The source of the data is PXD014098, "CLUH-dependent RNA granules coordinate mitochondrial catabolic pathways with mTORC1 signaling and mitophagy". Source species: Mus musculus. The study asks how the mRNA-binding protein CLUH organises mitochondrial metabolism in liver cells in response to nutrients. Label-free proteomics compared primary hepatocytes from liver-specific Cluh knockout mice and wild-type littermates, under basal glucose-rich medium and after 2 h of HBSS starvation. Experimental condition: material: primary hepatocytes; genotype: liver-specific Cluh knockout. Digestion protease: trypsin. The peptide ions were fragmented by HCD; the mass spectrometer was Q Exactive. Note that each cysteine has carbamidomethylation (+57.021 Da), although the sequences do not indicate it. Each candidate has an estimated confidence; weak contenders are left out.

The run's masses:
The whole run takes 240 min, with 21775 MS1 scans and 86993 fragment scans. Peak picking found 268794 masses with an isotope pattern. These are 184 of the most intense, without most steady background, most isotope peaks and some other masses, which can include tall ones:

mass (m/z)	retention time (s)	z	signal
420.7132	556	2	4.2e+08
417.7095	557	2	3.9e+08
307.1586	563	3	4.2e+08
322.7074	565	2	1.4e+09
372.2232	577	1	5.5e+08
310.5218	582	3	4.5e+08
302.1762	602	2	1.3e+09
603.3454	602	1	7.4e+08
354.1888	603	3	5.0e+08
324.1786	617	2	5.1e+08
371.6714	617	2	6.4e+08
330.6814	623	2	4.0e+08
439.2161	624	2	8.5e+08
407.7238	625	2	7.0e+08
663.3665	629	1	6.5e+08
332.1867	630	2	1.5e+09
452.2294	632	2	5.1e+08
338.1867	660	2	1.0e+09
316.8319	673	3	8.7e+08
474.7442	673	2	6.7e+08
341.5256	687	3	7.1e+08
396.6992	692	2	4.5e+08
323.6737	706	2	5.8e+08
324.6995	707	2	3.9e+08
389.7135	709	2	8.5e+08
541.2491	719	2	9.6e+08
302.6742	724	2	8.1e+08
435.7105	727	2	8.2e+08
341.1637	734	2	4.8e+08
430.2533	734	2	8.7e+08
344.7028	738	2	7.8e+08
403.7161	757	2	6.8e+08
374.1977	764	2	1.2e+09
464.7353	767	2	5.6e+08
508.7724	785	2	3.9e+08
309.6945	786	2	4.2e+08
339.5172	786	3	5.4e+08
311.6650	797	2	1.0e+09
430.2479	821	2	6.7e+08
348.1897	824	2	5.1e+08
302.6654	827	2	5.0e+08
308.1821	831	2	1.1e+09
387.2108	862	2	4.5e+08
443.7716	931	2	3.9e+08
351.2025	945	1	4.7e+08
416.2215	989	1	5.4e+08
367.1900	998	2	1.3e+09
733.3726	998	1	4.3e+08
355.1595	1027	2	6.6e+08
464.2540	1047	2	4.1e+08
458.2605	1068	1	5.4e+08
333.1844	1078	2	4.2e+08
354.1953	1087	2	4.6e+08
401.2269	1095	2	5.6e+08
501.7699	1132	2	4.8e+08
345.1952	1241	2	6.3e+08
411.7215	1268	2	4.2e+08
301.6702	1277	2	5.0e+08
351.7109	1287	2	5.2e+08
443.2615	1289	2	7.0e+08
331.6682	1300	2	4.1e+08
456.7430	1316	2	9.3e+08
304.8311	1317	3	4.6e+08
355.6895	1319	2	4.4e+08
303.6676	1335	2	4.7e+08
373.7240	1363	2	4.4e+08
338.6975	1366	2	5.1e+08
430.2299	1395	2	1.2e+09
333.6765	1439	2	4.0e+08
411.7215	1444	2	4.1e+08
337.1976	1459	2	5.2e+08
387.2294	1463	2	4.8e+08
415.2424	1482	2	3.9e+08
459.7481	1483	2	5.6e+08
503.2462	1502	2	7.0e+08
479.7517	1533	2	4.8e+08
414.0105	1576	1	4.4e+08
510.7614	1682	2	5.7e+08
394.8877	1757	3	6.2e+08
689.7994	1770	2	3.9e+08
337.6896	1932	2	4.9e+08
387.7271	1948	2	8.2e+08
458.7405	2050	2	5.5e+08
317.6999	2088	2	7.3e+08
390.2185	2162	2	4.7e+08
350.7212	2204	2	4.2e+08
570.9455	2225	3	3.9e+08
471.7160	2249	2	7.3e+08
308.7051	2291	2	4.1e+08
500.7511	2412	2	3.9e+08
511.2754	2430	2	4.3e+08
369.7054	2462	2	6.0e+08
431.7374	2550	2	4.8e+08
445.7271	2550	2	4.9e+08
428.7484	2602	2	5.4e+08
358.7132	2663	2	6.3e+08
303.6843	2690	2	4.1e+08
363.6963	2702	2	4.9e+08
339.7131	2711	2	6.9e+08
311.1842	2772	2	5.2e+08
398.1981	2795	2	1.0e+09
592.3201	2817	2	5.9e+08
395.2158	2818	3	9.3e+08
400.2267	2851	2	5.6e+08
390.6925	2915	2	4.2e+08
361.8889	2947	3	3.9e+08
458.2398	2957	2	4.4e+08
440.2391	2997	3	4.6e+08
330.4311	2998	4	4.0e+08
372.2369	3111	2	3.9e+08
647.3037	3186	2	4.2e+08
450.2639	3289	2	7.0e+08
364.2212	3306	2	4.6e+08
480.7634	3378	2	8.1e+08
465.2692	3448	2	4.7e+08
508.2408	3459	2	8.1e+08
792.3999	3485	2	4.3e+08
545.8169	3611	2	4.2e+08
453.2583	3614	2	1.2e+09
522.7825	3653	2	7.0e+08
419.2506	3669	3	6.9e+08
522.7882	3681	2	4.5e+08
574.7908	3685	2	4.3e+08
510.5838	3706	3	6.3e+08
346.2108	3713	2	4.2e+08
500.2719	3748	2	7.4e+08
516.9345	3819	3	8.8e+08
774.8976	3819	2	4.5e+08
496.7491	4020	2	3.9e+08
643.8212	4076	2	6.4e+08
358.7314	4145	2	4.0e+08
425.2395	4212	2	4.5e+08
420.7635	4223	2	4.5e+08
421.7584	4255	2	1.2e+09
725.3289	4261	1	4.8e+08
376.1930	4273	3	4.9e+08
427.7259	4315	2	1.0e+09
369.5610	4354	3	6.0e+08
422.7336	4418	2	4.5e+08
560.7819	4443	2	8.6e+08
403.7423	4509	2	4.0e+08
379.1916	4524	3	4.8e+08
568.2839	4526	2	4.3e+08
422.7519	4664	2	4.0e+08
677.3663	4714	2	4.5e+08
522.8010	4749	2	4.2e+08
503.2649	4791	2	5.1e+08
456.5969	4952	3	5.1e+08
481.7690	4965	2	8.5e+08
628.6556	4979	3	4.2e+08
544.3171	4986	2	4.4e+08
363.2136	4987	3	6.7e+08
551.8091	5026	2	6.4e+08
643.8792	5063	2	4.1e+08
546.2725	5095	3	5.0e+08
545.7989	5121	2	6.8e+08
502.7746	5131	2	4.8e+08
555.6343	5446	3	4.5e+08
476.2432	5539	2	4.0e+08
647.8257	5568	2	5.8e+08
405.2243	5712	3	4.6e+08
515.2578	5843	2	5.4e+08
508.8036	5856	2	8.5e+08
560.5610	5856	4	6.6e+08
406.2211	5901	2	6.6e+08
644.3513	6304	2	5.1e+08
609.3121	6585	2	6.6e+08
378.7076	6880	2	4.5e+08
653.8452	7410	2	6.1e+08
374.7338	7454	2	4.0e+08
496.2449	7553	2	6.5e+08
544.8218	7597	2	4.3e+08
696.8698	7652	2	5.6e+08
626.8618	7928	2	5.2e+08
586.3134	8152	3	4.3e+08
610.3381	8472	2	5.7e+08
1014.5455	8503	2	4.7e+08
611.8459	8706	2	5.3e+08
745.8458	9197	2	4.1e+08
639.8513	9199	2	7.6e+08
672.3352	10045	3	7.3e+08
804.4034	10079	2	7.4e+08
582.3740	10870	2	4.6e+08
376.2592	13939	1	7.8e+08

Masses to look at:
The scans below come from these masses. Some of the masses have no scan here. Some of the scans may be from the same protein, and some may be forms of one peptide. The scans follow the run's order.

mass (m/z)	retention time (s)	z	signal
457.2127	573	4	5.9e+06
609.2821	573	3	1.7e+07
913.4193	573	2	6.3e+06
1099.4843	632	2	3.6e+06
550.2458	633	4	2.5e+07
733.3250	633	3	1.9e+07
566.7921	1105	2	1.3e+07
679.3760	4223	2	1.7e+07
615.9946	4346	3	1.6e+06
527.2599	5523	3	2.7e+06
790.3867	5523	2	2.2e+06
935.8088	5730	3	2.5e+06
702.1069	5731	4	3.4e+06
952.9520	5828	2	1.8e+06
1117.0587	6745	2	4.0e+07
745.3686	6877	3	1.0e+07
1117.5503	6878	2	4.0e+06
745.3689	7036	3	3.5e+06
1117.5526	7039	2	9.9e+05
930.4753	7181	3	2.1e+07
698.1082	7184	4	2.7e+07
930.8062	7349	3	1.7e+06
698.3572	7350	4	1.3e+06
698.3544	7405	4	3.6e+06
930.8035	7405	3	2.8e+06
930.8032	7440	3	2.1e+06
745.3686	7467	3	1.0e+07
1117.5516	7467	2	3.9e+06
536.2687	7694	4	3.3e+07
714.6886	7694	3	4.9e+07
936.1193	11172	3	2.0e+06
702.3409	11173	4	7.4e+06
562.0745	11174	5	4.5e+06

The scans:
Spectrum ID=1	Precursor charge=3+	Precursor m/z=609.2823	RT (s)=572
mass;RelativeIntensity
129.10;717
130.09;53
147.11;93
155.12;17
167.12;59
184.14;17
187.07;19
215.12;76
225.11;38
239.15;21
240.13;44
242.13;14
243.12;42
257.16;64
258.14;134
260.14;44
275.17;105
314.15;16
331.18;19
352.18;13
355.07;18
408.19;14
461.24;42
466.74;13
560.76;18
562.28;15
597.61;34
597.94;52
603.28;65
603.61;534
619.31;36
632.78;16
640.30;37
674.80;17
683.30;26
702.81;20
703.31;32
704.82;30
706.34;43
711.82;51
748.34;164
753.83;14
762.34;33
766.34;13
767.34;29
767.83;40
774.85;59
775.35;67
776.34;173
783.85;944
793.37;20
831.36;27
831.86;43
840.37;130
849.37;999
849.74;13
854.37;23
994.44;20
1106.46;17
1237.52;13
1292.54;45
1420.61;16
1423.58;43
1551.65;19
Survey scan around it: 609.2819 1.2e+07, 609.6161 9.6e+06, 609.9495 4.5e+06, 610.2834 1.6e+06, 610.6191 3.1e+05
Fragment annotation:
849.37  y17^2+
783.85  y16^2+
129.10  y1-H2O
603.61  precursor-NH3^3+
776.34  b16^2+
748.34  y15^2+
258.14  y2-NH3
840.37  b17^2+
275.17  y2
147.11  y1
775.35  y16-H2O^2+ isotope
603.28  precursor-H2O^3+
257.16  y2-H2O
774.85  y16-H2O^2+
130.09  y1-NH3
711.82  b15^2+
260.14  b2
831.86  b17-NH3^2+
706.34  y7
461.24  y4
243.12  b2-NH3
767.83  b16-NH3^2+
640.30  y13^2+
619.31  y6
703.31  b15-NH3^2+
704.82  y14^2+
767.34  b16-H2O^2+
831.36  b17-H2O^2+
683.30  b14^2+
994.44  y11
793.37  y8
702.81  b15-H2O^2+
187.07  EG internal
331.18  b3
560.76  b11^2+
1106.46  y12-NH3
632.78  b13^2+
314.15  b3-NH3
562.28  y5
408.19  b7-NH3^2+
242.13  b2-H2O
352.18  b6^2+
Top candidate: KMASEREGSGSSGTGEQK, 99%
From: Stress-70 protein, mitochondrial (Hspa9, P38647)

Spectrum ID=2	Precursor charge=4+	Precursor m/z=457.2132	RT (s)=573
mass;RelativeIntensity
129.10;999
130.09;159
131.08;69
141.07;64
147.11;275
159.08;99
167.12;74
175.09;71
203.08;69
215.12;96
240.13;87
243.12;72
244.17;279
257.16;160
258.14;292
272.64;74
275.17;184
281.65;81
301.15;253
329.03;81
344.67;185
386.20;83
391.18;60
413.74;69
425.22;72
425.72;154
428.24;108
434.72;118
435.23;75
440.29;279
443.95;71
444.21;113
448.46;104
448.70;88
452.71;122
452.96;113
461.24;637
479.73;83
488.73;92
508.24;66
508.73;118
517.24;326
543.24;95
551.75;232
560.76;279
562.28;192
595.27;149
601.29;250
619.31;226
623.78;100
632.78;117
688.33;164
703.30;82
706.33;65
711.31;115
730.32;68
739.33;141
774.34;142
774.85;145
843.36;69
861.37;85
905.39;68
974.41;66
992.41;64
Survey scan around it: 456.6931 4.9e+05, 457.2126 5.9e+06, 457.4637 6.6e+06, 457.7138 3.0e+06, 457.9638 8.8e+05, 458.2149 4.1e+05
Same neutral mass as scan 1, in a different charge state and at about the same time. Recurring here: scan 1's b11^2+, b13^2+, y1, y2, y4, y5, y6 and y7.
Fragment annotation:
129.10  y1-H2O
461.24  y4
517.24  b10^2+
258.14  y2-NH3
560.76  b11^2+
147.11  y1
301.15  y6-H2O^2+
601.29  y6-H2O
551.75  b11-H2O^2+
619.31  y6
562.28  y5
344.67  y7-H2O^2+
275.17  y2
688.33  y7-H2O
257.16  y2-H2O
130.09  y1-NH3
595.27  b12-H2O^2+
774.85  y16-H2O^2+
739.33  y15-H2O^2+
452.71  precursor-H2O^4+
508.73  b10-NH3^2+
632.78  b13^2+
452.96  precursor-NH3^4+
444.21  y4-NH3
623.78  b13-H2O^2+
159.08  AS internal
488.73  b9^2+
386.20  y3-H2O
479.73  b9-H2O^2+
703.30  b15-NH3^2+
281.65  y5^2+
272.64  y5-H2O^2+
243.12  b2-NH3
175.09  MA-CO internal
203.08  MA internal
131.08  AS-CO internal
508.24  b10-H2O^2+
706.33  y7
141.07  AS-H2O internal
Top candidate: KMASEREGSGSSGTGEQK, 90%
From: Stress-70 protein, mitochondrial (Hspa9, P38647)

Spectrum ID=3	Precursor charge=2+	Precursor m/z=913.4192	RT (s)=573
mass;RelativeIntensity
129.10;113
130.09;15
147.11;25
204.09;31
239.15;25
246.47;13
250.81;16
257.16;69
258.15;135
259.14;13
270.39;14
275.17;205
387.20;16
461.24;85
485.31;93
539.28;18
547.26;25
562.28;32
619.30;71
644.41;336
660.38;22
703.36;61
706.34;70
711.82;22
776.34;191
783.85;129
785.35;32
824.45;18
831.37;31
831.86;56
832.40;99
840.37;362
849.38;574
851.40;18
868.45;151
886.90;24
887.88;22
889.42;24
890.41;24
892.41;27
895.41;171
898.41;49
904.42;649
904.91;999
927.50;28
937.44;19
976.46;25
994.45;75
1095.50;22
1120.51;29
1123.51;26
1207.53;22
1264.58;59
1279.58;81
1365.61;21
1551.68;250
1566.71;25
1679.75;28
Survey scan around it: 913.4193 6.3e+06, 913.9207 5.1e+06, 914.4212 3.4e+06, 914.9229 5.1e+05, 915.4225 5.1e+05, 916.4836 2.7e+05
The same neutral mass as scan 2, at another charge and at about the same time. Recurring here: that scan's y1, y2, y4, y5, y6 and y7.
Fragment annotation:
904.91  precursor-NH3^2+
904.42  precursor-H2O^2+
849.38  y17^2+
840.37  b17^2+
1551.68  b16
275.17  y2
776.34  b16^2+
258.15  y2-NH3
783.85  y16^2+
129.10  y1-H2O
832.40  b7
461.24  y4
1279.58  y13
994.45  y11
619.30  y6
706.34  y7
257.16  y2-H2O
703.36  b6
1264.58  b13
831.86  b17-NH3^2+
562.28  y5
831.37  b17-H2O^2+
1120.51  b11
1679.75  b17
1123.51  y12
547.26  b5
1566.71  y16
976.46  b9
147.11  y1
889.42  b8
711.82  b15^2+
1207.53  b12
1365.61  b14
937.44  y10
130.09  y1-NH3
Top candidate: KMASEREGSGSSGTGEQK, 99%
From: Stress-70 protein, mitochondrial (Hspa9, P38647)

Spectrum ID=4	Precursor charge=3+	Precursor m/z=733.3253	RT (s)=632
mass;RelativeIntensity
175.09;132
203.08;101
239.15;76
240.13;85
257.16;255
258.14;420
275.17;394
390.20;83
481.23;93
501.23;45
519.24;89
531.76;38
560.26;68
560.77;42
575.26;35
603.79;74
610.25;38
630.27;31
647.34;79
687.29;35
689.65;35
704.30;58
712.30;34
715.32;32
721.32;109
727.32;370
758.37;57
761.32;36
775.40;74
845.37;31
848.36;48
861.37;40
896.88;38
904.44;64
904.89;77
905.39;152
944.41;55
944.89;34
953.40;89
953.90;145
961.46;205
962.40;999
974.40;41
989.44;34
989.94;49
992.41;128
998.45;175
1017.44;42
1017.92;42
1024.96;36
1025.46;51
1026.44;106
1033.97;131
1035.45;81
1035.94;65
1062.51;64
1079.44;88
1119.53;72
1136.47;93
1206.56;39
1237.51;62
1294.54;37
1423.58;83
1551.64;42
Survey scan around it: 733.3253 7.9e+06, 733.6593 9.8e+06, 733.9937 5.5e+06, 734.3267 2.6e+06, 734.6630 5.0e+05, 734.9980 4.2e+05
Fragment annotation:
962.40  b19^2+
258.14  y2-NH3
275.17  y2
727.32  precursor-H2O^3+
257.16  y2-H2O
961.46  y8
998.45  y19^2+
905.39  b9
953.90  b19-NH3^2+
175.09  a2
1033.97  y20^2+
992.41  b10
1026.44  b20^2+
203.08  b2
481.23  y8^2+
1136.47  b12
953.40  b19-H2O^2+
519.24  y4
1079.44  b11
1423.58  b15
390.20  y3
647.34  y5
904.89  b18^2+
775.40  y6
603.79  y11^2+
1119.53  y10
904.44  y7
1062.51  y9
1237.51  b13
704.30  b6
758.37  y6-NH3
1025.46  y20-NH3^2+
989.94  y19-NH3^2+
848.36  b8
501.23  y4-H2O
1017.44  b20-H2O^2+
1017.92  b20-NH3^2+
1551.64  b16
974.40  b10-H2O
1206.56  y11
531.76  y9^2+
610.25  b13-H2O^2+
1294.54  b14
761.32  b7
1024.96  y20-H2O^2+
689.65  y20^3+
575.26  b5
712.30  b15^2+
989.44  y19-H2O^2+
Top candidate: MASEREGSGSSGTGEQKEDQK, 99%
From: Stress-70 protein, mitochondrial (Hspa9, P38647)

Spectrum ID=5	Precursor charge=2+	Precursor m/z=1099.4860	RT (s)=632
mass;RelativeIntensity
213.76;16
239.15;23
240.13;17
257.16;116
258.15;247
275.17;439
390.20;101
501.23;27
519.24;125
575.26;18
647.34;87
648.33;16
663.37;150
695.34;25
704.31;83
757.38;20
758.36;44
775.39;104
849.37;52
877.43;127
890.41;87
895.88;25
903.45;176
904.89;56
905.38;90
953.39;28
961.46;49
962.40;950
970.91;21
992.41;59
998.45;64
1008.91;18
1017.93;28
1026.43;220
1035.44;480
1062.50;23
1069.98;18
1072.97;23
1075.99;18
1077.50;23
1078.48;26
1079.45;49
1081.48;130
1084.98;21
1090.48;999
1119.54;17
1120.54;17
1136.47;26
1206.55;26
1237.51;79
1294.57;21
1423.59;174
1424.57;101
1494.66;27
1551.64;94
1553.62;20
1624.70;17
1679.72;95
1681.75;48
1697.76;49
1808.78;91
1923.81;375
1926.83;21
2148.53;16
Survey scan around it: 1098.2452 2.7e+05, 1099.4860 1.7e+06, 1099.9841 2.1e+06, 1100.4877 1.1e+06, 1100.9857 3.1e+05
Same neutral mass as scan 4, at another charge and at about the same time. Recurring here: scan 4's y4, y5, y6, y8, y9, y10, y11 and y19^2+.
Fragment annotation:
1090.48  precursor-H2O^2+
962.40  b19^2+
275.17  y2
1923.81  b19
258.15  y2-NH3
1026.43  b20^2+
1423.59  b15
519.24  y4
257.16  y2-H2O
775.39  y6
390.20  y3
1679.72  b17
1551.64  b16
1808.78  b18
905.38  b9
890.41  y17^2+
647.34  y5
704.31  b6
1237.51  b13
998.45  y19^2+
992.41  b10
904.89  b18^2+
961.46  y8
1079.45  b11
758.36  y6-NH3
953.39  b19-H2O^2+
1017.93  b20-NH3^2+
501.23  y4-H2O
1494.66  y15
1136.47  b12
1206.55  y11
895.88  b18-H2O^2+
1062.50  y9
757.38  y6-H2O
575.26  b5
1120.54  y10 isotope
1119.54  y10
Top candidate: MASEREGSGSSGTGEQKEDQK, 99%
From: Stress-70 protein, mitochondrial (Hspa9, P38647)

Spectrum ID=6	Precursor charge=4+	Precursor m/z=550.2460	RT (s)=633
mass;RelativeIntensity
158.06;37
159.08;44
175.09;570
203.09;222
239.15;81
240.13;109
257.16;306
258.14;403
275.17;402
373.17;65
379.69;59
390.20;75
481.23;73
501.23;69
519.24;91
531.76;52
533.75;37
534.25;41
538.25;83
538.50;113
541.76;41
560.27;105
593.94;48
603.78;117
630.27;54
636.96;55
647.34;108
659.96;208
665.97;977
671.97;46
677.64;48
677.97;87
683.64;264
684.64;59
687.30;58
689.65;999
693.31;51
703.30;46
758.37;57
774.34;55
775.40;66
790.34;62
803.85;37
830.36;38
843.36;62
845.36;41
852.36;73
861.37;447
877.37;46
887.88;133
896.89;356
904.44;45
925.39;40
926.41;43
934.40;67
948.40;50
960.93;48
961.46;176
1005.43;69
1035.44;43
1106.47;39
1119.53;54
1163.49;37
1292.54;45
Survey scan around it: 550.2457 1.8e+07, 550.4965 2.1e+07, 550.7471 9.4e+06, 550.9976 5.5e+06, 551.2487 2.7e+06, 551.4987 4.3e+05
Same neutral mass as scan 4, at another charge and at about the same time. Recurring here: scan 4's y6, y7, y8, y8^2+, y9^2+, y10, y11^2+ and y20^3+.
Fragment annotation:
689.65  y20^3+
665.97  y19^3+
175.09  a2
258.14  y2-NH3
275.17  y2
257.16  y2-H2O
203.09  b2
961.46  y8
603.78  y11^2+
647.34  y5
560.27  y10^2+
519.24  y4
390.20  y3
481.23  y8^2+
501.23  y4-H2O
775.40  y6
373.17  y3-NH3
379.69  y6-NH3^2+
758.37  y6-NH3
636.96  y18^3+
1119.53  y10
531.76  y9^2+
593.94  y17^3+
703.30  b15-H2O^2+
904.44  y7
159.08  AS internal
830.36  b8-H2O
803.85  y16-NH3^2+
Top candidate: MASEREGSGSSGTGEQKEDQK, 99%
From: Stress-70 protein, mitochondrial (Hspa9, P38647)

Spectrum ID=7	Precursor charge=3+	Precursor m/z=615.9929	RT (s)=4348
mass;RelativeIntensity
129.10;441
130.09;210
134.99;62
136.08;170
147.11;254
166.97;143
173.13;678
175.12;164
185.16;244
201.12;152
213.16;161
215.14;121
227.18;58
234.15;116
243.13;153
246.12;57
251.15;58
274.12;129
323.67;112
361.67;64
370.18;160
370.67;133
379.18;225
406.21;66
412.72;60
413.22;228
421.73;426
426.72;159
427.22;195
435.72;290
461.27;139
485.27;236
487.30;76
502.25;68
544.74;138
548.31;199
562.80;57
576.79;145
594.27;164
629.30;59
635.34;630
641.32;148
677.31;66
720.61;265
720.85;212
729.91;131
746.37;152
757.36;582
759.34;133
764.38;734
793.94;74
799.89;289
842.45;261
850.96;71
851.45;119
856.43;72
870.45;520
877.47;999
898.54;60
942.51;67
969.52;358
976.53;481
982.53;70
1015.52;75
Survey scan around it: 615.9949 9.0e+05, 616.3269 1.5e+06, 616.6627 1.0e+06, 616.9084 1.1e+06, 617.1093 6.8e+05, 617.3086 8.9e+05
Fragment annotation:
877.47  y9
764.38  y8
173.13  LS-CO internal
635.34  y7
757.36  b7
870.45  b8
976.53  y10
129.10  y1-H2O
969.52  b9
435.72  b8^2+
842.45  a8
147.11  y1
185.16  IV-CO internal
485.27  b9^2+
379.18  b7^2+
130.09  y1-NH3
548.31  y6
427.22  b8-NH3^2+
213.16  IV internal
370.18  b7-H2O^2+
426.72  b8-H2O^2+
243.13  IQ[Deamidated] internal
746.37  y8-H2O
201.12  LS internal
461.27  y5
370.67  b7-NH3^2+
215.14  IQ[Deamidated]-CO internal
234.15  y2
629.30  b6
Top candidate: GTGREQQIVIQ[Deamidated]SSGGLSK, 99%
From: Stress-70 protein, mitochondrial (Hspa9, P38647)

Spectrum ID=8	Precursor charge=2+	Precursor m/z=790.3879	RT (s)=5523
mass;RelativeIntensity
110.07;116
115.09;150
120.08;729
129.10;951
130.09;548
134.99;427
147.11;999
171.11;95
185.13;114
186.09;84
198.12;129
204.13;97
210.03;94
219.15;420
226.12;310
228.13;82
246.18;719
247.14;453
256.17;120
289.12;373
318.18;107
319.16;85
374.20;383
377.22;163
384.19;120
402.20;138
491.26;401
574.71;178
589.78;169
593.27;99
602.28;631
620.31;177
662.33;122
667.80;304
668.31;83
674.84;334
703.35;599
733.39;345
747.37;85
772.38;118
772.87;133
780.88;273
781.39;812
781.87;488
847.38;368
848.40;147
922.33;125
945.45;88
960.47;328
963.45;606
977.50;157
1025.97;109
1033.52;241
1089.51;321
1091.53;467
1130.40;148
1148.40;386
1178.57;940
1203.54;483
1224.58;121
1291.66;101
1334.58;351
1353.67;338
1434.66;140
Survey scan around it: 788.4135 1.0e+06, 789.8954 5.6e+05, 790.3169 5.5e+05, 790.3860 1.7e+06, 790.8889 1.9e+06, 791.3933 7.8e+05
Fragment annotation:
147.11  y1
129.10  y1-H2O
1178.57  y10
781.39  precursor-H2O^2+
246.18  y2
602.28  b12^2+
963.45  y8
703.35  y13^2+
130.09  y1-NH3
781.87  precursor-NH3^2+
1203.54  b12
1091.53  y9
491.26  y4
374.20  a5
289.12  b4
847.38  b9
1334.58  b13
733.39  y6
674.84  y12^2+
960.47  b10
1089.51  b11
667.80  b13^2+
620.31  y5
589.78  y10^2+
377.22  y3
848.40  y7
402.20  b5
384.19  b5-H2O
1291.66  y11
593.27  b12-H2O^2+
171.11  GL internal
945.45  y8-H2O
228.13  GGL internal
Top candidate: SSGGLSKDDIENMVK, 99%
From: Stress-70 protein, mitochondrial (Hspa9, P38647)

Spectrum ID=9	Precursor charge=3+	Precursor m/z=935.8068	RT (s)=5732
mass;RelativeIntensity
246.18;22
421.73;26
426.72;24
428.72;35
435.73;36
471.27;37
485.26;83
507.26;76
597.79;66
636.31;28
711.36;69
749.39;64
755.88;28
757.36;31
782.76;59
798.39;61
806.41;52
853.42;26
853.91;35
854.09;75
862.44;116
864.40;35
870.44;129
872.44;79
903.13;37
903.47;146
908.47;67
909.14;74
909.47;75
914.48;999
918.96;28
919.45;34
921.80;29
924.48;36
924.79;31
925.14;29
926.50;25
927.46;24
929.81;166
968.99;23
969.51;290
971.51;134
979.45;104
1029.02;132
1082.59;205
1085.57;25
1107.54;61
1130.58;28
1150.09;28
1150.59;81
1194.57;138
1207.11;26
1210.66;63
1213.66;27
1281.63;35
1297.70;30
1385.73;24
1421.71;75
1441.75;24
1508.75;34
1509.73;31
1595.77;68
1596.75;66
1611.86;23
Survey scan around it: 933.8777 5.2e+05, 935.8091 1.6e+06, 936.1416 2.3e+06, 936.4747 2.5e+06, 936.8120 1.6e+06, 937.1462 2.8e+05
Against scan 7, this peptide measures about 959.44 Da heavier. The peaks in common include that scan's b7, b8, b8^2+, b9 and b9^2+.
Fragment annotation:
914.48  precursor-CH4SO^3+
969.51  b9
1082.59  b10
929.81  precursor-H2O^3+
1194.57  y10
971.51  b19^2+
1029.02  b20^2+
870.44  b8
979.45  y8
485.26  b9^2+
507.26  y4
1421.71  y13
711.36  y13^2+
1595.77  y15
597.79  y10^2+
749.39  y6
1210.66  b11
1107.54  y9
798.39  y15^2+
435.73  b8^2+
853.91  y16-NH3^2+
864.40  y7
1508.75  y14
757.36  b7
1297.70  b12
1130.58  y10-CH4SO
918.96  y17^2+
1150.09  b22^2+
636.31  y5
853.42  b8-NH3
1207.11  b23^2+
1085.57  b21^2+
426.72  b8-H2O^2+
1441.75  b14
1611.86  b16
246.18  y2
Top candidate: GTGREQQIVIQSSGGLSKDDIENM[Oxidation]VK, 99%
From: Stress-70 protein, mitochondrial (Hspa9, P38647)

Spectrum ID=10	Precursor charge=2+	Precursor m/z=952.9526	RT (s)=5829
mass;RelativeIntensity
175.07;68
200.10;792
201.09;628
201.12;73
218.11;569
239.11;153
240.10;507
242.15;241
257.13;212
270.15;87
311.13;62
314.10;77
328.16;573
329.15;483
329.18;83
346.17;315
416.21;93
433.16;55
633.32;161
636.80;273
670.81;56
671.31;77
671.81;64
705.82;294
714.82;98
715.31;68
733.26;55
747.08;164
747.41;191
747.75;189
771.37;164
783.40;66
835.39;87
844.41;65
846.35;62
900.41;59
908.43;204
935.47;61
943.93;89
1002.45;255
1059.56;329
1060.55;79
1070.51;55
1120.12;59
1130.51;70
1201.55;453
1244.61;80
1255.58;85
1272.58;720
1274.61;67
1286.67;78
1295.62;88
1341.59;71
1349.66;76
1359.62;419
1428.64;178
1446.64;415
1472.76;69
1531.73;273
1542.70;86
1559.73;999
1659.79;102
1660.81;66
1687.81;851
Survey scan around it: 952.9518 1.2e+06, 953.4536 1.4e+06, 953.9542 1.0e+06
Fragment annotation:
1559.73  b15
1687.81  b16
200.10  y2-H2O
1272.58  b12
201.09  y2-NH3
328.16  y3-H2O
218.11  y2
329.15  y3-NH3
1201.55  b11
1359.62  b13
1446.64  b14
1059.56  y10
346.17  y3
1531.73  a15
636.80  b12^2+
1002.45  b9
242.15  LQ internal
257.13  QQ internal
908.43  b17^2+
1428.64  b14-H2O
771.37  b15-H2O^2+
633.32  y6
1659.79  a16
714.82  b14-H2O^2+
416.21  SSLQ internal
943.93  precursor-H2O^2+
835.39  b16-H2O^2+
1542.70  b15-NH3
329.18  SLQ internal
1286.67  y12
671.31  b13-H2O^2+
314.10  b3-H2O
201.12  SL internal
1341.59  b13-H2O
1130.51  b10
1472.76  y14
715.31  b14-NH3^2+
175.07  a2
844.41  b16^2+
671.81  b13-NH3^2+
846.35  b8
433.16  b4
733.26  b7
Top candidate: DSETGENIRQAASSLQQA, 99%
From: Stress-70 protein, mitochondrial (Hspa9, P38647)

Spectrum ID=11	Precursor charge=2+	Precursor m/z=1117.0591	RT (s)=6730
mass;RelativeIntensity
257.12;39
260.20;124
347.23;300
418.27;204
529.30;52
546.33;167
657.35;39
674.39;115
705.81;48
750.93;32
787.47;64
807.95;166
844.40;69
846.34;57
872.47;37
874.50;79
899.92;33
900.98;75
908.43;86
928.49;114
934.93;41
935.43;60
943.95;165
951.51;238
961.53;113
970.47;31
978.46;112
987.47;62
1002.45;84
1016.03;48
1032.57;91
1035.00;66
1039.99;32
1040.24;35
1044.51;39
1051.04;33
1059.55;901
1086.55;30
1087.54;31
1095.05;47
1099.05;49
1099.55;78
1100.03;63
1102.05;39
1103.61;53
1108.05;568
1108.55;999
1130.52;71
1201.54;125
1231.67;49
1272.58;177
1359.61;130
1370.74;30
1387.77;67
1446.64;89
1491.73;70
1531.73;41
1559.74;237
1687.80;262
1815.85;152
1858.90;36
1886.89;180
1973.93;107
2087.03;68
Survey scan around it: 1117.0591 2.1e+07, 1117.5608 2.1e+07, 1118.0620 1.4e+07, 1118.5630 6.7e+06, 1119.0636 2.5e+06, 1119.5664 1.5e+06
Relative to scan 10, this peptide measures about 328.21 Da heavier. Shared peaks include that scan's b11, b12, b13, b14, b15, b16, b16^2+ and b17^2+. Moved by the same mass: that scan's y2 to 546.33 (y5 here), y3 to 674.39 (y6 here), y6 to 961.53 (y9 here), y10 to 1387.77 (y13 here).
Fragment annotation:
1108.55  precursor-NH3^2+
1059.55  y20^2+
1108.05  precursor-H2O^2+
347.23  y3
1687.80  b16
951.51  y18^2+
1559.74  b15
418.27  y4
1886.89  b18
1272.58  b12
546.33  y5
807.95  y15^2+
943.95  b18^2+
1815.85  b17
1359.61  b13
1201.54  b11
260.20  y2
674.39  y6
961.53  y9
978.46  b19-H2O^2+
1973.93  b19
1032.57  y10
1446.64  b14
908.43  b17^2+
1002.45  b9
874.50  y8
900.98  y17^2+
1130.52  b10
844.40  b16^2+
2087.03  b20
1387.77  y13
1035.00  b20-H2O^2+
787.47  y7
987.47  b19^2+
935.43  b18-NH3^2+
846.34  b8
1103.61  y11
529.30  y5-NH3
1231.67  y12
1016.03  y19^2+
1531.73  a15
934.93  b18-H2O^2+
257.12  QQ internal
657.35  y6-NH3
872.47  y16^2+
1858.90  a18
1051.04  y20-NH3^2+
899.92  b17-NH3^2+
750.93  y14^2+
1370.74  y13-NH3
Top candidate: DSETGENIRQAASSLQQASLK, 99%
From: Stress-70 protein, mitochondrial (Hspa9, P38647)

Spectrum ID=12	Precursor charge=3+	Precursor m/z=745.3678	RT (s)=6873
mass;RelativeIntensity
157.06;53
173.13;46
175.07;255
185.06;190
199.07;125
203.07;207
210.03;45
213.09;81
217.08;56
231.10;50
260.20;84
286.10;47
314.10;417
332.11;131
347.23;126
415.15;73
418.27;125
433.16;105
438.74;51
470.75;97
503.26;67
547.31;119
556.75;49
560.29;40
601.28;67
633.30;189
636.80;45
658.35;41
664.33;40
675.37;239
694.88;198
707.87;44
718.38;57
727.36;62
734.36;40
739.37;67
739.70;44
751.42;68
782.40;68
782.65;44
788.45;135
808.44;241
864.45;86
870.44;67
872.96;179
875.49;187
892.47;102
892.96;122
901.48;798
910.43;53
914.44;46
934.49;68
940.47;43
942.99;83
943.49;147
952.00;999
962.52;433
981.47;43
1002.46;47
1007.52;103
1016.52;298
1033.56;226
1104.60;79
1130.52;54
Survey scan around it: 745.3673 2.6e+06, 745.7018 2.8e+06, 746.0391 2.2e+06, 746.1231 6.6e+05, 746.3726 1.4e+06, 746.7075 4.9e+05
Against scan 11, this peptide measures about 0.98 Da heavier. The peaks in common include scan 11's b9, b10, y2, y3 and y4. Moved by the same mass: that scan's y5 to 547.31, y6 to 675.37, y7 to 788.45, y8 to 875.49, y9 to 962.52.
Fragment annotation:
952.00  y18^2+
901.48  y17^2+
962.52  y9
314.10  b3-H2O
1016.52  y19^2+
175.07  a2
808.44  y15^2+
675.37  y6
1033.56  y10
203.07  b2
694.88  y13^2+
185.06  b2-H2O
875.49  y8
872.96  y16^2+
943.49  y18-NH3^2+
788.45  y7
332.11  b3
347.23  y3
199.07  SE-H2O internal
418.27  y4
892.96  y17-NH3^2+
547.31  y5
433.16  b4
1007.52  y19-H2O^2+
892.47  y17-H2O^2+
864.45  y16-NH3^2+
260.20  y2
942.99  y18-H2O^2+
213.09  ET-H2O internal
1104.60  y11
415.15  b4-H2O
751.42  y14^2+
601.28  b11^2+
739.37  precursor-H2O^3+
217.08  SE internal
1130.52  b10
231.10  ET internal
556.75  b10-H2O^2+
1002.46  b9
636.80  b12^2+
739.70  precursor-NH3^3+
658.35  y6-NH3
Top candidate: DSETGENIRQAASSLQQ[Deamidated]ASLK, 95%
From: Stress-70 protein, mitochondrial (Hspa9, P38647)

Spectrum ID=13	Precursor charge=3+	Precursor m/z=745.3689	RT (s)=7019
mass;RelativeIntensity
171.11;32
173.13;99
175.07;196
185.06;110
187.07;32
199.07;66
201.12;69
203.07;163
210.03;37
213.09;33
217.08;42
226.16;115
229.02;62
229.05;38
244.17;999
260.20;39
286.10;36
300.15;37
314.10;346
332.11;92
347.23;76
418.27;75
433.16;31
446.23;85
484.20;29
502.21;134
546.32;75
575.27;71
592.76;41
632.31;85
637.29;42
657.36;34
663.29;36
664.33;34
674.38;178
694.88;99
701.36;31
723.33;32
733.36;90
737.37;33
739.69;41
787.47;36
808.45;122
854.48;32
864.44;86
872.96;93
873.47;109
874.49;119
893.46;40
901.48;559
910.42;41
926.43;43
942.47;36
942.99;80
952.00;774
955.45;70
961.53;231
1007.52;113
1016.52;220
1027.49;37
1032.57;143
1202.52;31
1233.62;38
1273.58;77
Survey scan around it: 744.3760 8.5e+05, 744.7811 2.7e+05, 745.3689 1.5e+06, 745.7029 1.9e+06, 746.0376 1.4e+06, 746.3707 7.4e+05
The same precursor as scan 12, but 2 min later. A modification may sit on another residue here, which would move the fragments between the two sites. Recurring here: scan 12's y3, y4, y13^2+, y15^2+, y16^2+, y17^2+, y18^2+ and y19^2+.
Fragment annotation:
952.00  y18^2+
901.48  y17^2+
314.10  b3-H2O
961.53  y9
1016.52  y19^2+
175.07  a2
674.38  y6
203.07  b2
1032.57  y10
808.45  y15^2+
874.49  y8
1007.52  y19-H2O^2+
185.06  b2-H2O
873.47  y16^2+ isotope
694.88  y13^2+
872.96  y16^2+
332.11  b3
864.44  y16-NH3^2+
942.99  y18-H2O^2+
1273.58  b12
347.23  y3
418.27  y4
546.32  y5
201.12  y4-NH3^2+
199.07  SE-H2O internal
217.08  SE internal
637.29  b12^2+
739.69  precursor-NH3^3+
592.76  b11-H2O^2+
260.20  y2
787.47  y7
657.36  y6-NH3
187.07  GE internal
433.16  b4
1202.52  b11
Top candidate: DSETGENIRQ[Deamidated]AASSLQQASLK, 75%; or DSETGEN[Deamidated]IRQAASSLQQASLK, 15%
The site of the modification is ambiguous.
From: Stress-70 protein, mitochondrial (Hspa9, P38647)

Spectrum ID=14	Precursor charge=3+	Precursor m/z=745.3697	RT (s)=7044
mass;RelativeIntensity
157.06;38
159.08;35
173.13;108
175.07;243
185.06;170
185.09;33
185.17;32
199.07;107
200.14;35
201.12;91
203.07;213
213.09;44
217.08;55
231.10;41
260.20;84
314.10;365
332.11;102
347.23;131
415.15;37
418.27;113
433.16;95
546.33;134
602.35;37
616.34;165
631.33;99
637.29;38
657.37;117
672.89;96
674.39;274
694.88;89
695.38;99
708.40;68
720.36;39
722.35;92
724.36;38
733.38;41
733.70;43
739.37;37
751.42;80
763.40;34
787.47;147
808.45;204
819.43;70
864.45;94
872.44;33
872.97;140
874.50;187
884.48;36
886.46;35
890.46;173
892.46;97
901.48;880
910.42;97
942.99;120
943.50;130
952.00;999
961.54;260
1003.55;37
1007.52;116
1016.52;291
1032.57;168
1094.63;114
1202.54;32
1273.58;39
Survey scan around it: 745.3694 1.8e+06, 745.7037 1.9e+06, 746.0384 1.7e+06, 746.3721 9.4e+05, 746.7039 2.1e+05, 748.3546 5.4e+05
Same precursor as scan 12, but 3 min later. A modification may sit on another residue here, which would move the fragments between the two sites. Shared peaks include scan 12's y4, y13^2+, y14^2+, y15^2+, y16^2+, y17^2+, y18^2+ and y19^2+.
Fragment annotation:
952.00  y18^2+
901.48  y17^2+
314.10  b3-H2O
1016.52  y19^2+
674.39  y6
961.54  y9
175.07  a2
203.07  b2
808.45  y15^2+
874.50  y8
185.06  b2-H2O
1032.57  y10
787.47  y7
872.97  y16^2+
546.33  y5
347.23  y3
942.99  y18-H2O^2+
657.37  y6-NH3
1007.52  y19-H2O^2+
418.27  y4
199.07  SE-H2O internal
332.11  b3
695.38  y13^2+ isotope
892.46  y17-H2O^2+
433.16  b4
864.45  y16-NH3^2+
201.12  y4-NH3^2+
694.88  y13^2+
260.20  y2
751.42  y14^2+
217.08  SE internal
213.09  ET-H2O internal
231.10  ET internal
1273.58  b12
637.29  b12^2+
739.37  precursor-H2O^3+
415.15  b4-H2O
159.08  TG internal
1202.54  b11
Top candidate: DSETGENIRQ[Deamidated]AASSLQQASLK, 90%
From: Stress-70 protein, mitochondrial (Hspa9, P38647)

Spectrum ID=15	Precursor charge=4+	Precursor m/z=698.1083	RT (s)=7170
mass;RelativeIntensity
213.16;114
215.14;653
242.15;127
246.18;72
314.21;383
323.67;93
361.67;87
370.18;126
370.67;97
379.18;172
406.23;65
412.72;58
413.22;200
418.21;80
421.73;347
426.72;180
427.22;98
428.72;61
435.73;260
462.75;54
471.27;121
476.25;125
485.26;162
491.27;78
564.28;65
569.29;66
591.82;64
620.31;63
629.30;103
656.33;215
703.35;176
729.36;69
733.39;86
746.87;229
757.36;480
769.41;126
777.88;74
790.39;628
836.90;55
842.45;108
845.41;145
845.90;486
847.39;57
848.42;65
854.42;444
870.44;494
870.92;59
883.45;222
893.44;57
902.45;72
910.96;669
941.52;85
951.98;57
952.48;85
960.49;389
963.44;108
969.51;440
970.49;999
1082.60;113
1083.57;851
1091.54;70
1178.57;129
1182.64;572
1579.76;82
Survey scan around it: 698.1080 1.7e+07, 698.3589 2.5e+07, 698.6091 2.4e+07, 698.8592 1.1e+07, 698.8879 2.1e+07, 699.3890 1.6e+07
Against scan 9, the neutral mass is about 15.99 Da lighter. Shared peaks include scan 9's b7, b8, b8^2+, b9, b9^2+, b10 and y2. Shifted by that mass: scan 9's y4 to 491.27, y5 to 620.31, y6 to 733.39, y7 to 848.42, y8 to 963.44.
Fragment annotation:
910.96  y17^2+
790.39  y15^2+
870.44  b8
845.90  y16-NH3^2+
757.36  b7
854.42  y16^2+
969.51  b9
960.49  y18^2+
435.73  b8^2+
746.87  y14^2+
426.72  b8-H2O^2+
703.35  y13^2+
379.18  b7^2+
485.26  b9^2+
845.41  y16-H2O^2+
1178.57  y10
242.15  QI internal
370.18  b7-H2O^2+
476.25  b9-H2O^2+
213.16  IV internal
1082.60  b10
842.45  a8
963.44  y8
629.30  b6
427.22  b8-NH3^2+
370.67  b7-NH3^2+
733.39  y6
941.52  a9
952.48  b9-NH3
1579.76  y15
491.27  y4
246.18  y2
902.45  y17-NH3^2+
1091.54  y9
729.36  a7
848.42  y7
620.31  y5
951.98  y18-NH3^2+
Top candidate: GTGREQQIVIQSSGGLSKDDIENMVK, 99%
From: Stress-70 protein, mitochondrial (Hspa9, P38647)

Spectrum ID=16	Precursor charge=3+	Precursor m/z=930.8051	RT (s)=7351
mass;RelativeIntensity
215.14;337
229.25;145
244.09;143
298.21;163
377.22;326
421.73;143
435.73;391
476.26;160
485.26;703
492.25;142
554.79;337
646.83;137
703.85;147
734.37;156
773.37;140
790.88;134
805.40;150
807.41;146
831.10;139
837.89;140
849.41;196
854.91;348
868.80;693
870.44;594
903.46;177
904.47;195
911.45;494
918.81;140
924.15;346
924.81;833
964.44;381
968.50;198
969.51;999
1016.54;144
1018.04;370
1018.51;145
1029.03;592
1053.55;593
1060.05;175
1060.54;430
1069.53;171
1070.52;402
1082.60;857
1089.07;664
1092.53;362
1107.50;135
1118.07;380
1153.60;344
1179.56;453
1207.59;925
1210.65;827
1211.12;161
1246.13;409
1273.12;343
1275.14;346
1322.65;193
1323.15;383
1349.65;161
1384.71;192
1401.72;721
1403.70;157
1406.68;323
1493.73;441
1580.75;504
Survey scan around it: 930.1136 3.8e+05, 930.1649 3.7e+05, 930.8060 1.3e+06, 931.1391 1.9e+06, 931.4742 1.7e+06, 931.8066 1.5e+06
Compared with scan 15, this peptide measures about 0.99 Da heavier. The peaks in common include scan 15's b8, b8^2+, b9, b9^2+ and b10. Shifted by that mass: that scan's y4 to 492.25, y6 to 734.37, y7 to 849.41, y8 to 964.44, y9 to 1092.53.
Fragment annotation:
969.51  b9
1207.59  b23^2+
1082.60  b10
924.81  precursor-H2O^3+
1210.65  b11
485.26  b9^2+
870.44  b8
1029.03  b20^2+
1580.75  y15
911.45  y17^2+
1179.56  y10
1493.73  y14
435.73  b8^2+
1323.15  b25^2+ isotope
964.44  y8
1092.53  y9
854.91  y16^2+
1273.12  b24^2+
377.22  y3
1406.68  y13
849.41  y7
1322.65  b25^2+
1384.71  b13
1349.65  y12
476.26  b9-H2O^2+
734.37  y6
703.85  y13^2+
492.25  y4
646.83  y11^2+
790.88  y15^2+
Top candidate: GTGREQQIVIQSSGGLSKDDIEN[Deamidated]MVK, 99%
From: Stress-70 protein, mitochondrial (Hspa9, P38647)

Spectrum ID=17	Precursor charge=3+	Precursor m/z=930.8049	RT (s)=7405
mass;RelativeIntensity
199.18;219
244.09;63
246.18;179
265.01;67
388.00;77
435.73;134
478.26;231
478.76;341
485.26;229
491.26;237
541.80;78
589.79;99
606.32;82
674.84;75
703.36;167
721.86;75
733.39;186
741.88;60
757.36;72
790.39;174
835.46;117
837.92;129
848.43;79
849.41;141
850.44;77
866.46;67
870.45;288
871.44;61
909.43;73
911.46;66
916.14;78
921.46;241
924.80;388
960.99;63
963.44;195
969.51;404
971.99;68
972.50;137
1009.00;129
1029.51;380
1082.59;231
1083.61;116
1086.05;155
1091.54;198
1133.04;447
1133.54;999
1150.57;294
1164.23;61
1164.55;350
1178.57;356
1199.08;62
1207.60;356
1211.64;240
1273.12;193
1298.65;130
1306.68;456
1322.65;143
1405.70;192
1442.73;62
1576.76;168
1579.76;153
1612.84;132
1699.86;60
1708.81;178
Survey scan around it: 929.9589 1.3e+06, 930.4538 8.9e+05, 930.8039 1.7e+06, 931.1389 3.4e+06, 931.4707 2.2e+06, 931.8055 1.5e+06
Same precursor as scan 16. A modification may sit on another residue here, which would move the fragments between the two sites. Recurring here: scan 16's b8^2+, b9, b9^2+, b10, b23^2+, b24^2+, b25^2+ and y17^2+.
Fragment annotation:
969.51  b9
924.80  precursor-H2O^3+
1029.51  b20^2+
1178.57  y10
1207.60  b23^2+
1150.57  b22^2+
870.45  b8
1211.64  b11
491.26  y4
1082.59  b10
485.26  b9^2+
1091.54  y9
963.44  y8
1273.12  b24^2+
1405.70  y13
733.39  y6
246.18  y2
1708.81  y16
790.39  y15^2+
703.36  y13^2+
1086.05  b21^2+
1579.76  y15
1322.65  b25^2+
972.50  b19^2+ isotope
435.73  b8^2+
1612.84  b16
1009.00  y19-NH3^2+
589.79  y10^2+
606.32  b11^2+
848.43  y7
541.80  b10^2+
850.44  b17^2+
721.86  b14^2+
674.84  y12^2+
757.36  b7
971.99  b19^2+
911.46  y17^2+
960.99  y18^2+
244.09  EN internal
1442.73  b14
1199.08  b23-NH3^2+
1699.86  b17
Top candidate: GTGREQQIVIQ[Deamidated]SSGGLSKDDIENMVK, 99%
From: Stress-70 protein, mitochondrial (Hspa9, P38647)

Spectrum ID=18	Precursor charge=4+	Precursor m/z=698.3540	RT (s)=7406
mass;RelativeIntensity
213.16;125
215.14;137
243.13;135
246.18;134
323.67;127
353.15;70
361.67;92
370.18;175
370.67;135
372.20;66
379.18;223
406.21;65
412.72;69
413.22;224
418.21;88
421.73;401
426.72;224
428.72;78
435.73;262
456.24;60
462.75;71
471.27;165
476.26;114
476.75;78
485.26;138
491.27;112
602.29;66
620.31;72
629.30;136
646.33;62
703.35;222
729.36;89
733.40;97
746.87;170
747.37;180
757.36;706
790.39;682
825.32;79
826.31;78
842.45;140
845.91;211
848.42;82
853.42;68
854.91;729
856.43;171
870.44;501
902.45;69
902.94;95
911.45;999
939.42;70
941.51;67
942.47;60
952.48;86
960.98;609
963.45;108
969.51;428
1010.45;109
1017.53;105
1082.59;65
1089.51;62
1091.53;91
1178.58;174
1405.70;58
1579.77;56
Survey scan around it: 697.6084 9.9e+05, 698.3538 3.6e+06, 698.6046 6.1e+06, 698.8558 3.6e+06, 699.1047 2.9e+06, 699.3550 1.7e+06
The same neutral mass as scan 17, in a different charge state and at about the same time. Shared peaks include that scan's y8, y10, y13, y13^2+, y15, y15^2+, y17^2+ and y18^2+.
Fragment annotation:
911.45  y17^2+
854.91  y16^2+
757.36  b7
790.39  y15^2+
960.98  y18^2+
870.44  b8
969.51  b9
435.73  b8^2+
426.72  b8-H2O^2+
379.18  b7^2+
703.35  y13^2+
845.91  y16-H2O^2+
747.37  y14^2+ isotope
370.18  b7-H2O^2+
1178.58  y10
746.87  y14^2+
842.45  a8
485.26  b9^2+
215.14  IQ[Deamidated]-CO internal
629.30  b6
370.67  b7-NH3^2+
243.13  IQ[Deamidated] internal
246.18  y2
213.16  IV internal
476.26  b9-H2O^2+
491.27  y4
963.45  y8
1017.53  y19^2+
733.40  y6
902.94  y17-NH3^2+
729.36  a7
952.48  b9-NH3
848.42  y7
476.75  b9-NH3^2+
620.31  y5
902.45  y17-H2O^2+
853.42  b8-NH3
372.20  b4
1082.59  b10
646.33  y11^2+
1405.70  y13
1579.77  y15
Top candidate: GTGREQQIVIQ[Deamidated]SSGGLSKDDIENMVK, 99%
From: Stress-70 protein, mitochondrial (Hspa9, P38647)

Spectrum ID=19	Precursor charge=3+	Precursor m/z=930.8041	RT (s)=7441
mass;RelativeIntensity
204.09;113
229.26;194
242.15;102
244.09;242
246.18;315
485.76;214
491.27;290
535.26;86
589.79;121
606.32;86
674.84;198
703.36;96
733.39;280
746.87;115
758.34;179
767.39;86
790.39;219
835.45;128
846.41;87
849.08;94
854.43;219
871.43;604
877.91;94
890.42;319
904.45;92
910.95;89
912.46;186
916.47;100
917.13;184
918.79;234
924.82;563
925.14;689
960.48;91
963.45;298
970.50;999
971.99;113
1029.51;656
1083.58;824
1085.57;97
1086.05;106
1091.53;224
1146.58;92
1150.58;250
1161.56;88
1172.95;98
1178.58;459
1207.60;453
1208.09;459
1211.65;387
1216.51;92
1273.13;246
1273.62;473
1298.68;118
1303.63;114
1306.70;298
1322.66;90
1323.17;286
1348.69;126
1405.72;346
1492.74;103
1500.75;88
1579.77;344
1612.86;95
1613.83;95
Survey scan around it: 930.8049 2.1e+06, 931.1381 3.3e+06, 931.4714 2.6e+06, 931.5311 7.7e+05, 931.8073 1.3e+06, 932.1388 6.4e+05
Same precursor as scan 17. A modification may sit on another residue here, which would move the fragments between the two sites. Shared peaks include that scan's y9, y10, y10^2+, y12^2+, y13, y13^2+, y15 and y15^2+.
Fragment annotation:
970.50  b9
1083.58  b10
925.14  precursor-NH3^3+
1029.51  b20^2+
871.43  b8
924.82  precursor-H2O^3+
1273.62  b24^2+ isotope
1178.58  y10
1207.60  b23^2+
1211.65  b11
1405.72  y13
1579.77  y15
246.18  y2
963.45  y8
491.27  y4
733.39  y6
1150.58  b22^2+
1273.13  b24^2+
244.09  EN internal
1091.53  y9
790.39  y15^2+
854.43  y16^2+
485.76  b9^2+
674.84  y12^2+
758.34  b7
1348.69  y12
589.79  y10^2+
1298.68  b12
746.87  y14^2+
971.99  b19^2+
1086.05  b21^2+
1492.74  y14
242.15  IQ internal
703.36  y13^2+
1612.86  b16
960.48  y18^2+
1322.66  b25^2+
910.95  y17^2+
1161.56  y10-NH3
606.32  b11^2+
Top candidate: GTGREQQ[Deamidated]IVIQSSGGLSKDDIENMVK, 50%; or GTGREQ[Deamidated]QIVIQSSGGLSKDDIENMVK, 40%
The site of the modification is ambiguous.
From: Stress-70 protein, mitochondrial (Hspa9, P38647)

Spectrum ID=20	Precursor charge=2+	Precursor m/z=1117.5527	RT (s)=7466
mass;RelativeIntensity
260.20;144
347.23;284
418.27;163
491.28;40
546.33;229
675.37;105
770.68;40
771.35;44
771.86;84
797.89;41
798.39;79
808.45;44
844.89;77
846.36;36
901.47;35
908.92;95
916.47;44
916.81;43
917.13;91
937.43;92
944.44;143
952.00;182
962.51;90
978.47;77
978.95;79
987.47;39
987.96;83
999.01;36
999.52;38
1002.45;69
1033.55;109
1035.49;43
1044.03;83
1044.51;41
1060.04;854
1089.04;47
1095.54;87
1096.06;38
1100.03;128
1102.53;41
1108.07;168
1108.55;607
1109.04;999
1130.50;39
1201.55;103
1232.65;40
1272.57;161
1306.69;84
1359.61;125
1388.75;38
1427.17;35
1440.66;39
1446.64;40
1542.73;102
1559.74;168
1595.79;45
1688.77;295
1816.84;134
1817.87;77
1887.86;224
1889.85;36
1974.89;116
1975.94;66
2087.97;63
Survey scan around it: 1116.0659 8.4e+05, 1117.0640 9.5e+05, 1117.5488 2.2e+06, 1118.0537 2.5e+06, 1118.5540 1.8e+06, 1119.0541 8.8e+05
The same neutral mass as scan 14, at another charge, but 7 min later. A modification may sit on another residue here, which would move the fragments between the two sites. The peaks in common include that scan's y2, y3, y4, y5, y15^2+, y17^2+ and y18^2+.
Fragment annotation:
1109.04  precursor-NH3^2+
1060.04  y20^2+
1108.55  precursor-H2O^2+
1688.77  b16
347.23  y3
546.33  y5
1887.86  b18
952.00  y18^2+
1559.74  b15
418.27  y4
1272.57  b12
260.20  y2
944.44  b18^2+
1816.84  b17
1359.61  b13
1974.89  b19
1033.55  y10
675.37  y6
1201.55  b11
908.92  b17^2+
962.51  y9
771.86  b15-NH3^2+
987.96  b19^2+
978.95  b19-H2O^2+
844.89  b16^2+
1002.45  b9
2087.97  b20
771.35  b15-H2O^2+
808.45  y15^2+
1035.49  b20-H2O^2+
1044.51  b20^2+
1446.64  b14
1232.65  y12
1130.50  b10
1388.75  y13
846.36  b8
901.47  y17^2+
Top candidate: DSETGENIRQAASSLQ[Deamidated]QASLK, 99%
From: Stress-70 protein, mitochondrial (Hspa9, P38647)

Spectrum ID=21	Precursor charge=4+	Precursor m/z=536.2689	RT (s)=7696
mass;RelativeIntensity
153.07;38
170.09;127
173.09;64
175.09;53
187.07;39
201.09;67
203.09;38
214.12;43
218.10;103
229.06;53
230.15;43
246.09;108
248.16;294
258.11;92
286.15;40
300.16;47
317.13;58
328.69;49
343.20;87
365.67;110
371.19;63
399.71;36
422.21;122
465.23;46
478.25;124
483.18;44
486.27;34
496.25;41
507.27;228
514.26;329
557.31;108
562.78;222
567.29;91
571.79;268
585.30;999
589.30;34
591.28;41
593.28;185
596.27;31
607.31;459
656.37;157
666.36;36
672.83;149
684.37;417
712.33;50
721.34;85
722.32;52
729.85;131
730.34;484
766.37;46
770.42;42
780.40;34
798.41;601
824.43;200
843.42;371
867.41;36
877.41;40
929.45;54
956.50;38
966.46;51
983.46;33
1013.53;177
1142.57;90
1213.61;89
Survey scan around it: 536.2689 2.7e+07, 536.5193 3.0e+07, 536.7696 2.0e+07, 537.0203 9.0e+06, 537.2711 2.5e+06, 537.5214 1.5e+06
Fragment annotation:
585.30  b5
798.41  b7
730.34  y6
607.31  y11^2+
684.37  b6
843.42  y7
514.26  b4
248.16  y2
571.79  y10^2+
507.27  y9^2+
562.78  y10-H2O^2+
593.28  y5
1013.53  y9
656.37  a6
672.83  y12^2+
729.85  y13^2+
478.25  y4
422.21  y7^2+
365.67  y6^2+
557.31  a5
246.09  NM internal
218.10  NM-CO internal
258.11  AEG internal
567.29  b5-H2O
1142.57  y10
1213.61  y11
721.34  y13-NH3^2+
201.09  EA internal
173.09  EA-CO internal
371.19  AEGI internal
317.13  NMA internal
929.45  b8
175.09  MA-CO internal
712.33  y6-H2O
300.16  VEA internal
465.23  b8^2+
483.18  HDTE internal
214.12  VN internal
230.15  y2-H2O
770.42  a7
496.25  b4-H2O
286.15  b2
187.07  EG internal
203.09  MA internal
666.36  b6-H2O
399.71  b7^2+
780.40  b7-H2O
486.27  a4
983.46  b9-NH3
Top candidate: ERVEAVNMAEGIIHDTETK, 99%
From: Stress-70 protein, mitochondrial (Hspa9, P38647)

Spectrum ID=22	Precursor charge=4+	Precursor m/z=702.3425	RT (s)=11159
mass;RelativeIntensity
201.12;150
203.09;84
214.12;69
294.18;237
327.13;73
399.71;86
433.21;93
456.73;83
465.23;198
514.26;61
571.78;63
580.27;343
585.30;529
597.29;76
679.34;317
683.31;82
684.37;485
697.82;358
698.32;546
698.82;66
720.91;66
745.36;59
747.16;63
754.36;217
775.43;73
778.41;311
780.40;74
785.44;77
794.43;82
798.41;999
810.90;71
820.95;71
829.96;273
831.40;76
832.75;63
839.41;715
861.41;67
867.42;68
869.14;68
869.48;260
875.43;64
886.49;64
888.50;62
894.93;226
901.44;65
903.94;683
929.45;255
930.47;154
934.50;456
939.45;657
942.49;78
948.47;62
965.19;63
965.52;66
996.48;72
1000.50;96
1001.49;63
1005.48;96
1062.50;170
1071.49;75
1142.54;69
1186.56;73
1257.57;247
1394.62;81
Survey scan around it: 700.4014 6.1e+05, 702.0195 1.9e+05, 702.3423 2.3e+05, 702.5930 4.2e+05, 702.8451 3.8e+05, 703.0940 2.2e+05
Relative to scan 21, this peptide measures about 664.29 Da heavier. The peaks in common include that scan's b4, b5, b6, b7, b7^2+, b8 and b8^2+. Shifted by that mass, divided by the ion's charge: scan 21's y4 to 1142.54 (y9 here), y5 to 1257.57 (y10 here), y6 to 1394.62 (y11 here), y6^2+ to 697.82 (y11^2+ here), y7^2+ to 754.36 (y12^2+ here).
Fragment annotation:
798.41  b7
839.41  y14^2+
903.94  y15^2+
939.45  y16^2+
698.32  y11^2+ isotope
585.30  b5
684.37  b6
697.82  y11^2+
929.45  b8
1257.57  y10
294.18  y2
894.93  y15-H2O^2+
754.36  y12^2+
465.23  b8^2+
399.71  b7^2+
203.09  MA internal
456.73  y7^2+
683.31  y5
1394.62  y11
780.40  b7-H2O
1186.56  b11
810.90  y13^2+
1142.54  y9
214.12  VN internal
571.78  y9^2+
514.26  b4
745.36  y12-H2O^2+
Top candidate: ERVEAVNMAEGIIHDTETKMEEFK, 99%
From: Stress-70 protein, mitochondrial (Hspa9, P38647)
Likely also present: GMSLNLEPDNVGVVVFGNDK, charge 3, m/z 702.02; its peaks: y4 433.21, y5 580.27, y6 679.34, y7 778.41, y9 934.50

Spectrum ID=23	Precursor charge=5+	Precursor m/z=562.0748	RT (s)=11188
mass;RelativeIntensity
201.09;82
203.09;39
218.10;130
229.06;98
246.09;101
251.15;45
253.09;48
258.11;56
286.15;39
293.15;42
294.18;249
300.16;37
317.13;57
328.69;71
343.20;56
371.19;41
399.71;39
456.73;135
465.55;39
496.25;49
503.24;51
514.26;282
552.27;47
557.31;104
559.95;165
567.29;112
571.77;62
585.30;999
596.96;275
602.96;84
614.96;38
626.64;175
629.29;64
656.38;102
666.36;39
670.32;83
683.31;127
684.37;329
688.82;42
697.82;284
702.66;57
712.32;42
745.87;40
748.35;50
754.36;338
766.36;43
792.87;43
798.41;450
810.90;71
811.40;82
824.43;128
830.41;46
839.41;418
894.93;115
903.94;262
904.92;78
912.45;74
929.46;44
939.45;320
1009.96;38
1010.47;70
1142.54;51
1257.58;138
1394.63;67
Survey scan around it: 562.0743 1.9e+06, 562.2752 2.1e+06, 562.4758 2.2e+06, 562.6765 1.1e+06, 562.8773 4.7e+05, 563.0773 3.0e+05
The same neutral mass as scan 22, at another charge and at about the same time. Recurring here: scan 22's y10, y11, y11^2+, y12^2+, y13^2+, y14^2+, y15^2+ and y16^2+.
Fragment annotation:
585.30  b5
798.41  b7
839.41  y14^2+
754.36  y12^2+
684.37  b6
939.45  y16^2+
697.82  y11^2+
514.26  b4
903.94  y15^2+
294.18  y2
626.64  y16^3+
559.95  y14^3+
1257.58  y10
456.73  y7^2+
218.10  NM-CO internal
683.31  y5
894.93  y15-H2O^2+
567.29  b5-H2O
557.31  a5
656.38  a6
246.09  NM internal
602.96  y15^3+
670.32  y17^3+
201.09  EA internal
811.40  y6
912.45  y7
810.90  y13^2+
1394.63  y11
629.29  y10^2+
571.77  y9^2+
317.13  NMA internal
258.11  AEG internal
1142.54  y9
503.24  y12^3+
496.25  b4-H2O
253.09  HD internal
552.27  y4
830.41  y14-H2O^2+
251.15  IH internal
929.46  b8
293.15  b5^2+
688.82  y11-H2O^2+
465.55  y11^3+
399.71  b7^2+
286.15  b2
203.09  MA internal
666.36  b6-H2O
300.16  VEA internal
Top candidate: ERVEAVNMAEGIIHDTETKMEEFK, 99%
From: Stress-70 protein, mitochondrial (Hspa9, P38647)

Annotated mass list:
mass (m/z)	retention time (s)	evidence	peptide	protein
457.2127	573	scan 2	KMASEREGSGSSGTGEQK	Hspa9
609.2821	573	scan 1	KMASEREGSGSSGTGEQK	Hspa9
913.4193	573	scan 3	KMASEREGSGSSGTGEQK	Hspa9
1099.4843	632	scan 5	MASEREGSGSSGTGEQKEDQK	Hspa9
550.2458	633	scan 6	MASEREGSGSSGTGEQKEDQK	Hspa9
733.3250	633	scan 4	MASEREGSGSSGTGEQKEDQK	Hspa9
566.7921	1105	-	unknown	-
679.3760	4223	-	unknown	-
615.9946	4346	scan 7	GTGREQQIVIQ[Deamidated]SSGGLSK	Hspa9
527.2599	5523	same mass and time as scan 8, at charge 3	SSGGLSKDDIENMVK	Hspa9
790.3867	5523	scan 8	SSGGLSKDDIENMVK	Hspa9
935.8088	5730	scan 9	GTGREQQIVIQSSGGLSKDDIENM[Oxidation]VK	Hspa9
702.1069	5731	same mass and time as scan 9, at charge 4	GTGREQQIVIQSSGGLSKDDIENM[Oxidation]VK	Hspa9
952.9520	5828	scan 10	DSETGENIRQAASSLQQA	Hspa9
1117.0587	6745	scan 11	DSETGENIRQAASSLQQASLK	Hspa9
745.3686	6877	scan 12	DSETGENIRQAASSLQQ[Deamidated]ASLK	Hspa9
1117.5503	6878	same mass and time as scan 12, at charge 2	DSETGENIRQAASSLQQ[Deamidated]ASLK	Hspa9
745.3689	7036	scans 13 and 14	DSETGENIRQ[Deamidated]AASSLQQASLK	Hspa9
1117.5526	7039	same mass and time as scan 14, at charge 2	DSETGENIRQ[Deamidated]AASSLQQASLK	Hspa9
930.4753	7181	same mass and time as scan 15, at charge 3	GTGREQQIVIQSSGGLSKDDIENMVK	Hspa9
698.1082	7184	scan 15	GTGREQQIVIQSSGGLSKDDIENMVK	Hspa9
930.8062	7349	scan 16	GTGREQQIVIQSSGGLSKDDIEN[Deamidated]MVK	Hspa9
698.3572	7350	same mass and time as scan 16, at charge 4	GTGREQQIVIQSSGGLSKDDIEN[Deamidated]MVK	Hspa9
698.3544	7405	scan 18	GTGREQQIVIQ[Deamidated]SSGGLSKDDIENMVK	Hspa9
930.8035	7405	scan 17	GTGREQQIVIQ[Deamidated]SSGGLSKDDIENMVK	Hspa9
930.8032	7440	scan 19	GTGREQQ[Deamidated]IVIQSSGGLSKDDIENMVK (site uncertain)	Hspa9
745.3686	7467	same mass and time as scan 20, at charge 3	DSETGENIRQAASSLQ[Deamidated]QASLK	Hspa9
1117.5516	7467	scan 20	DSETGENIRQAASSLQ[Deamidated]QASLK	Hspa9
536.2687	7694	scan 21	ERVEAVNMAEGIIHDTETK	Hspa9
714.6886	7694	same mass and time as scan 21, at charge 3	ERVEAVNMAEGIIHDTETK	Hspa9
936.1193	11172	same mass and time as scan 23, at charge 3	ERVEAVNMAEGIIHDTETKMEEFK	Hspa9
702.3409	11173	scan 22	ERVEAVNMAEGIIHDTETKMEEFK	Hspa9
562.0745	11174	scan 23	ERVEAVNMAEGIIHDTETKMEEFK	Hspa9

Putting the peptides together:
- Scans 1, 2, 3, 4, 5, 6, 7, 8, 9, 10, 11, 12, 13, 14, 15, 16, 17, 18, 19, 20, 21, 22 and 23: 9 peptides of Stress-70 protein, mitochondrial (Hspa9, P38647). These scans cover residues 538-563, 577-600, 626-646 and 654-675 of its 679 residues.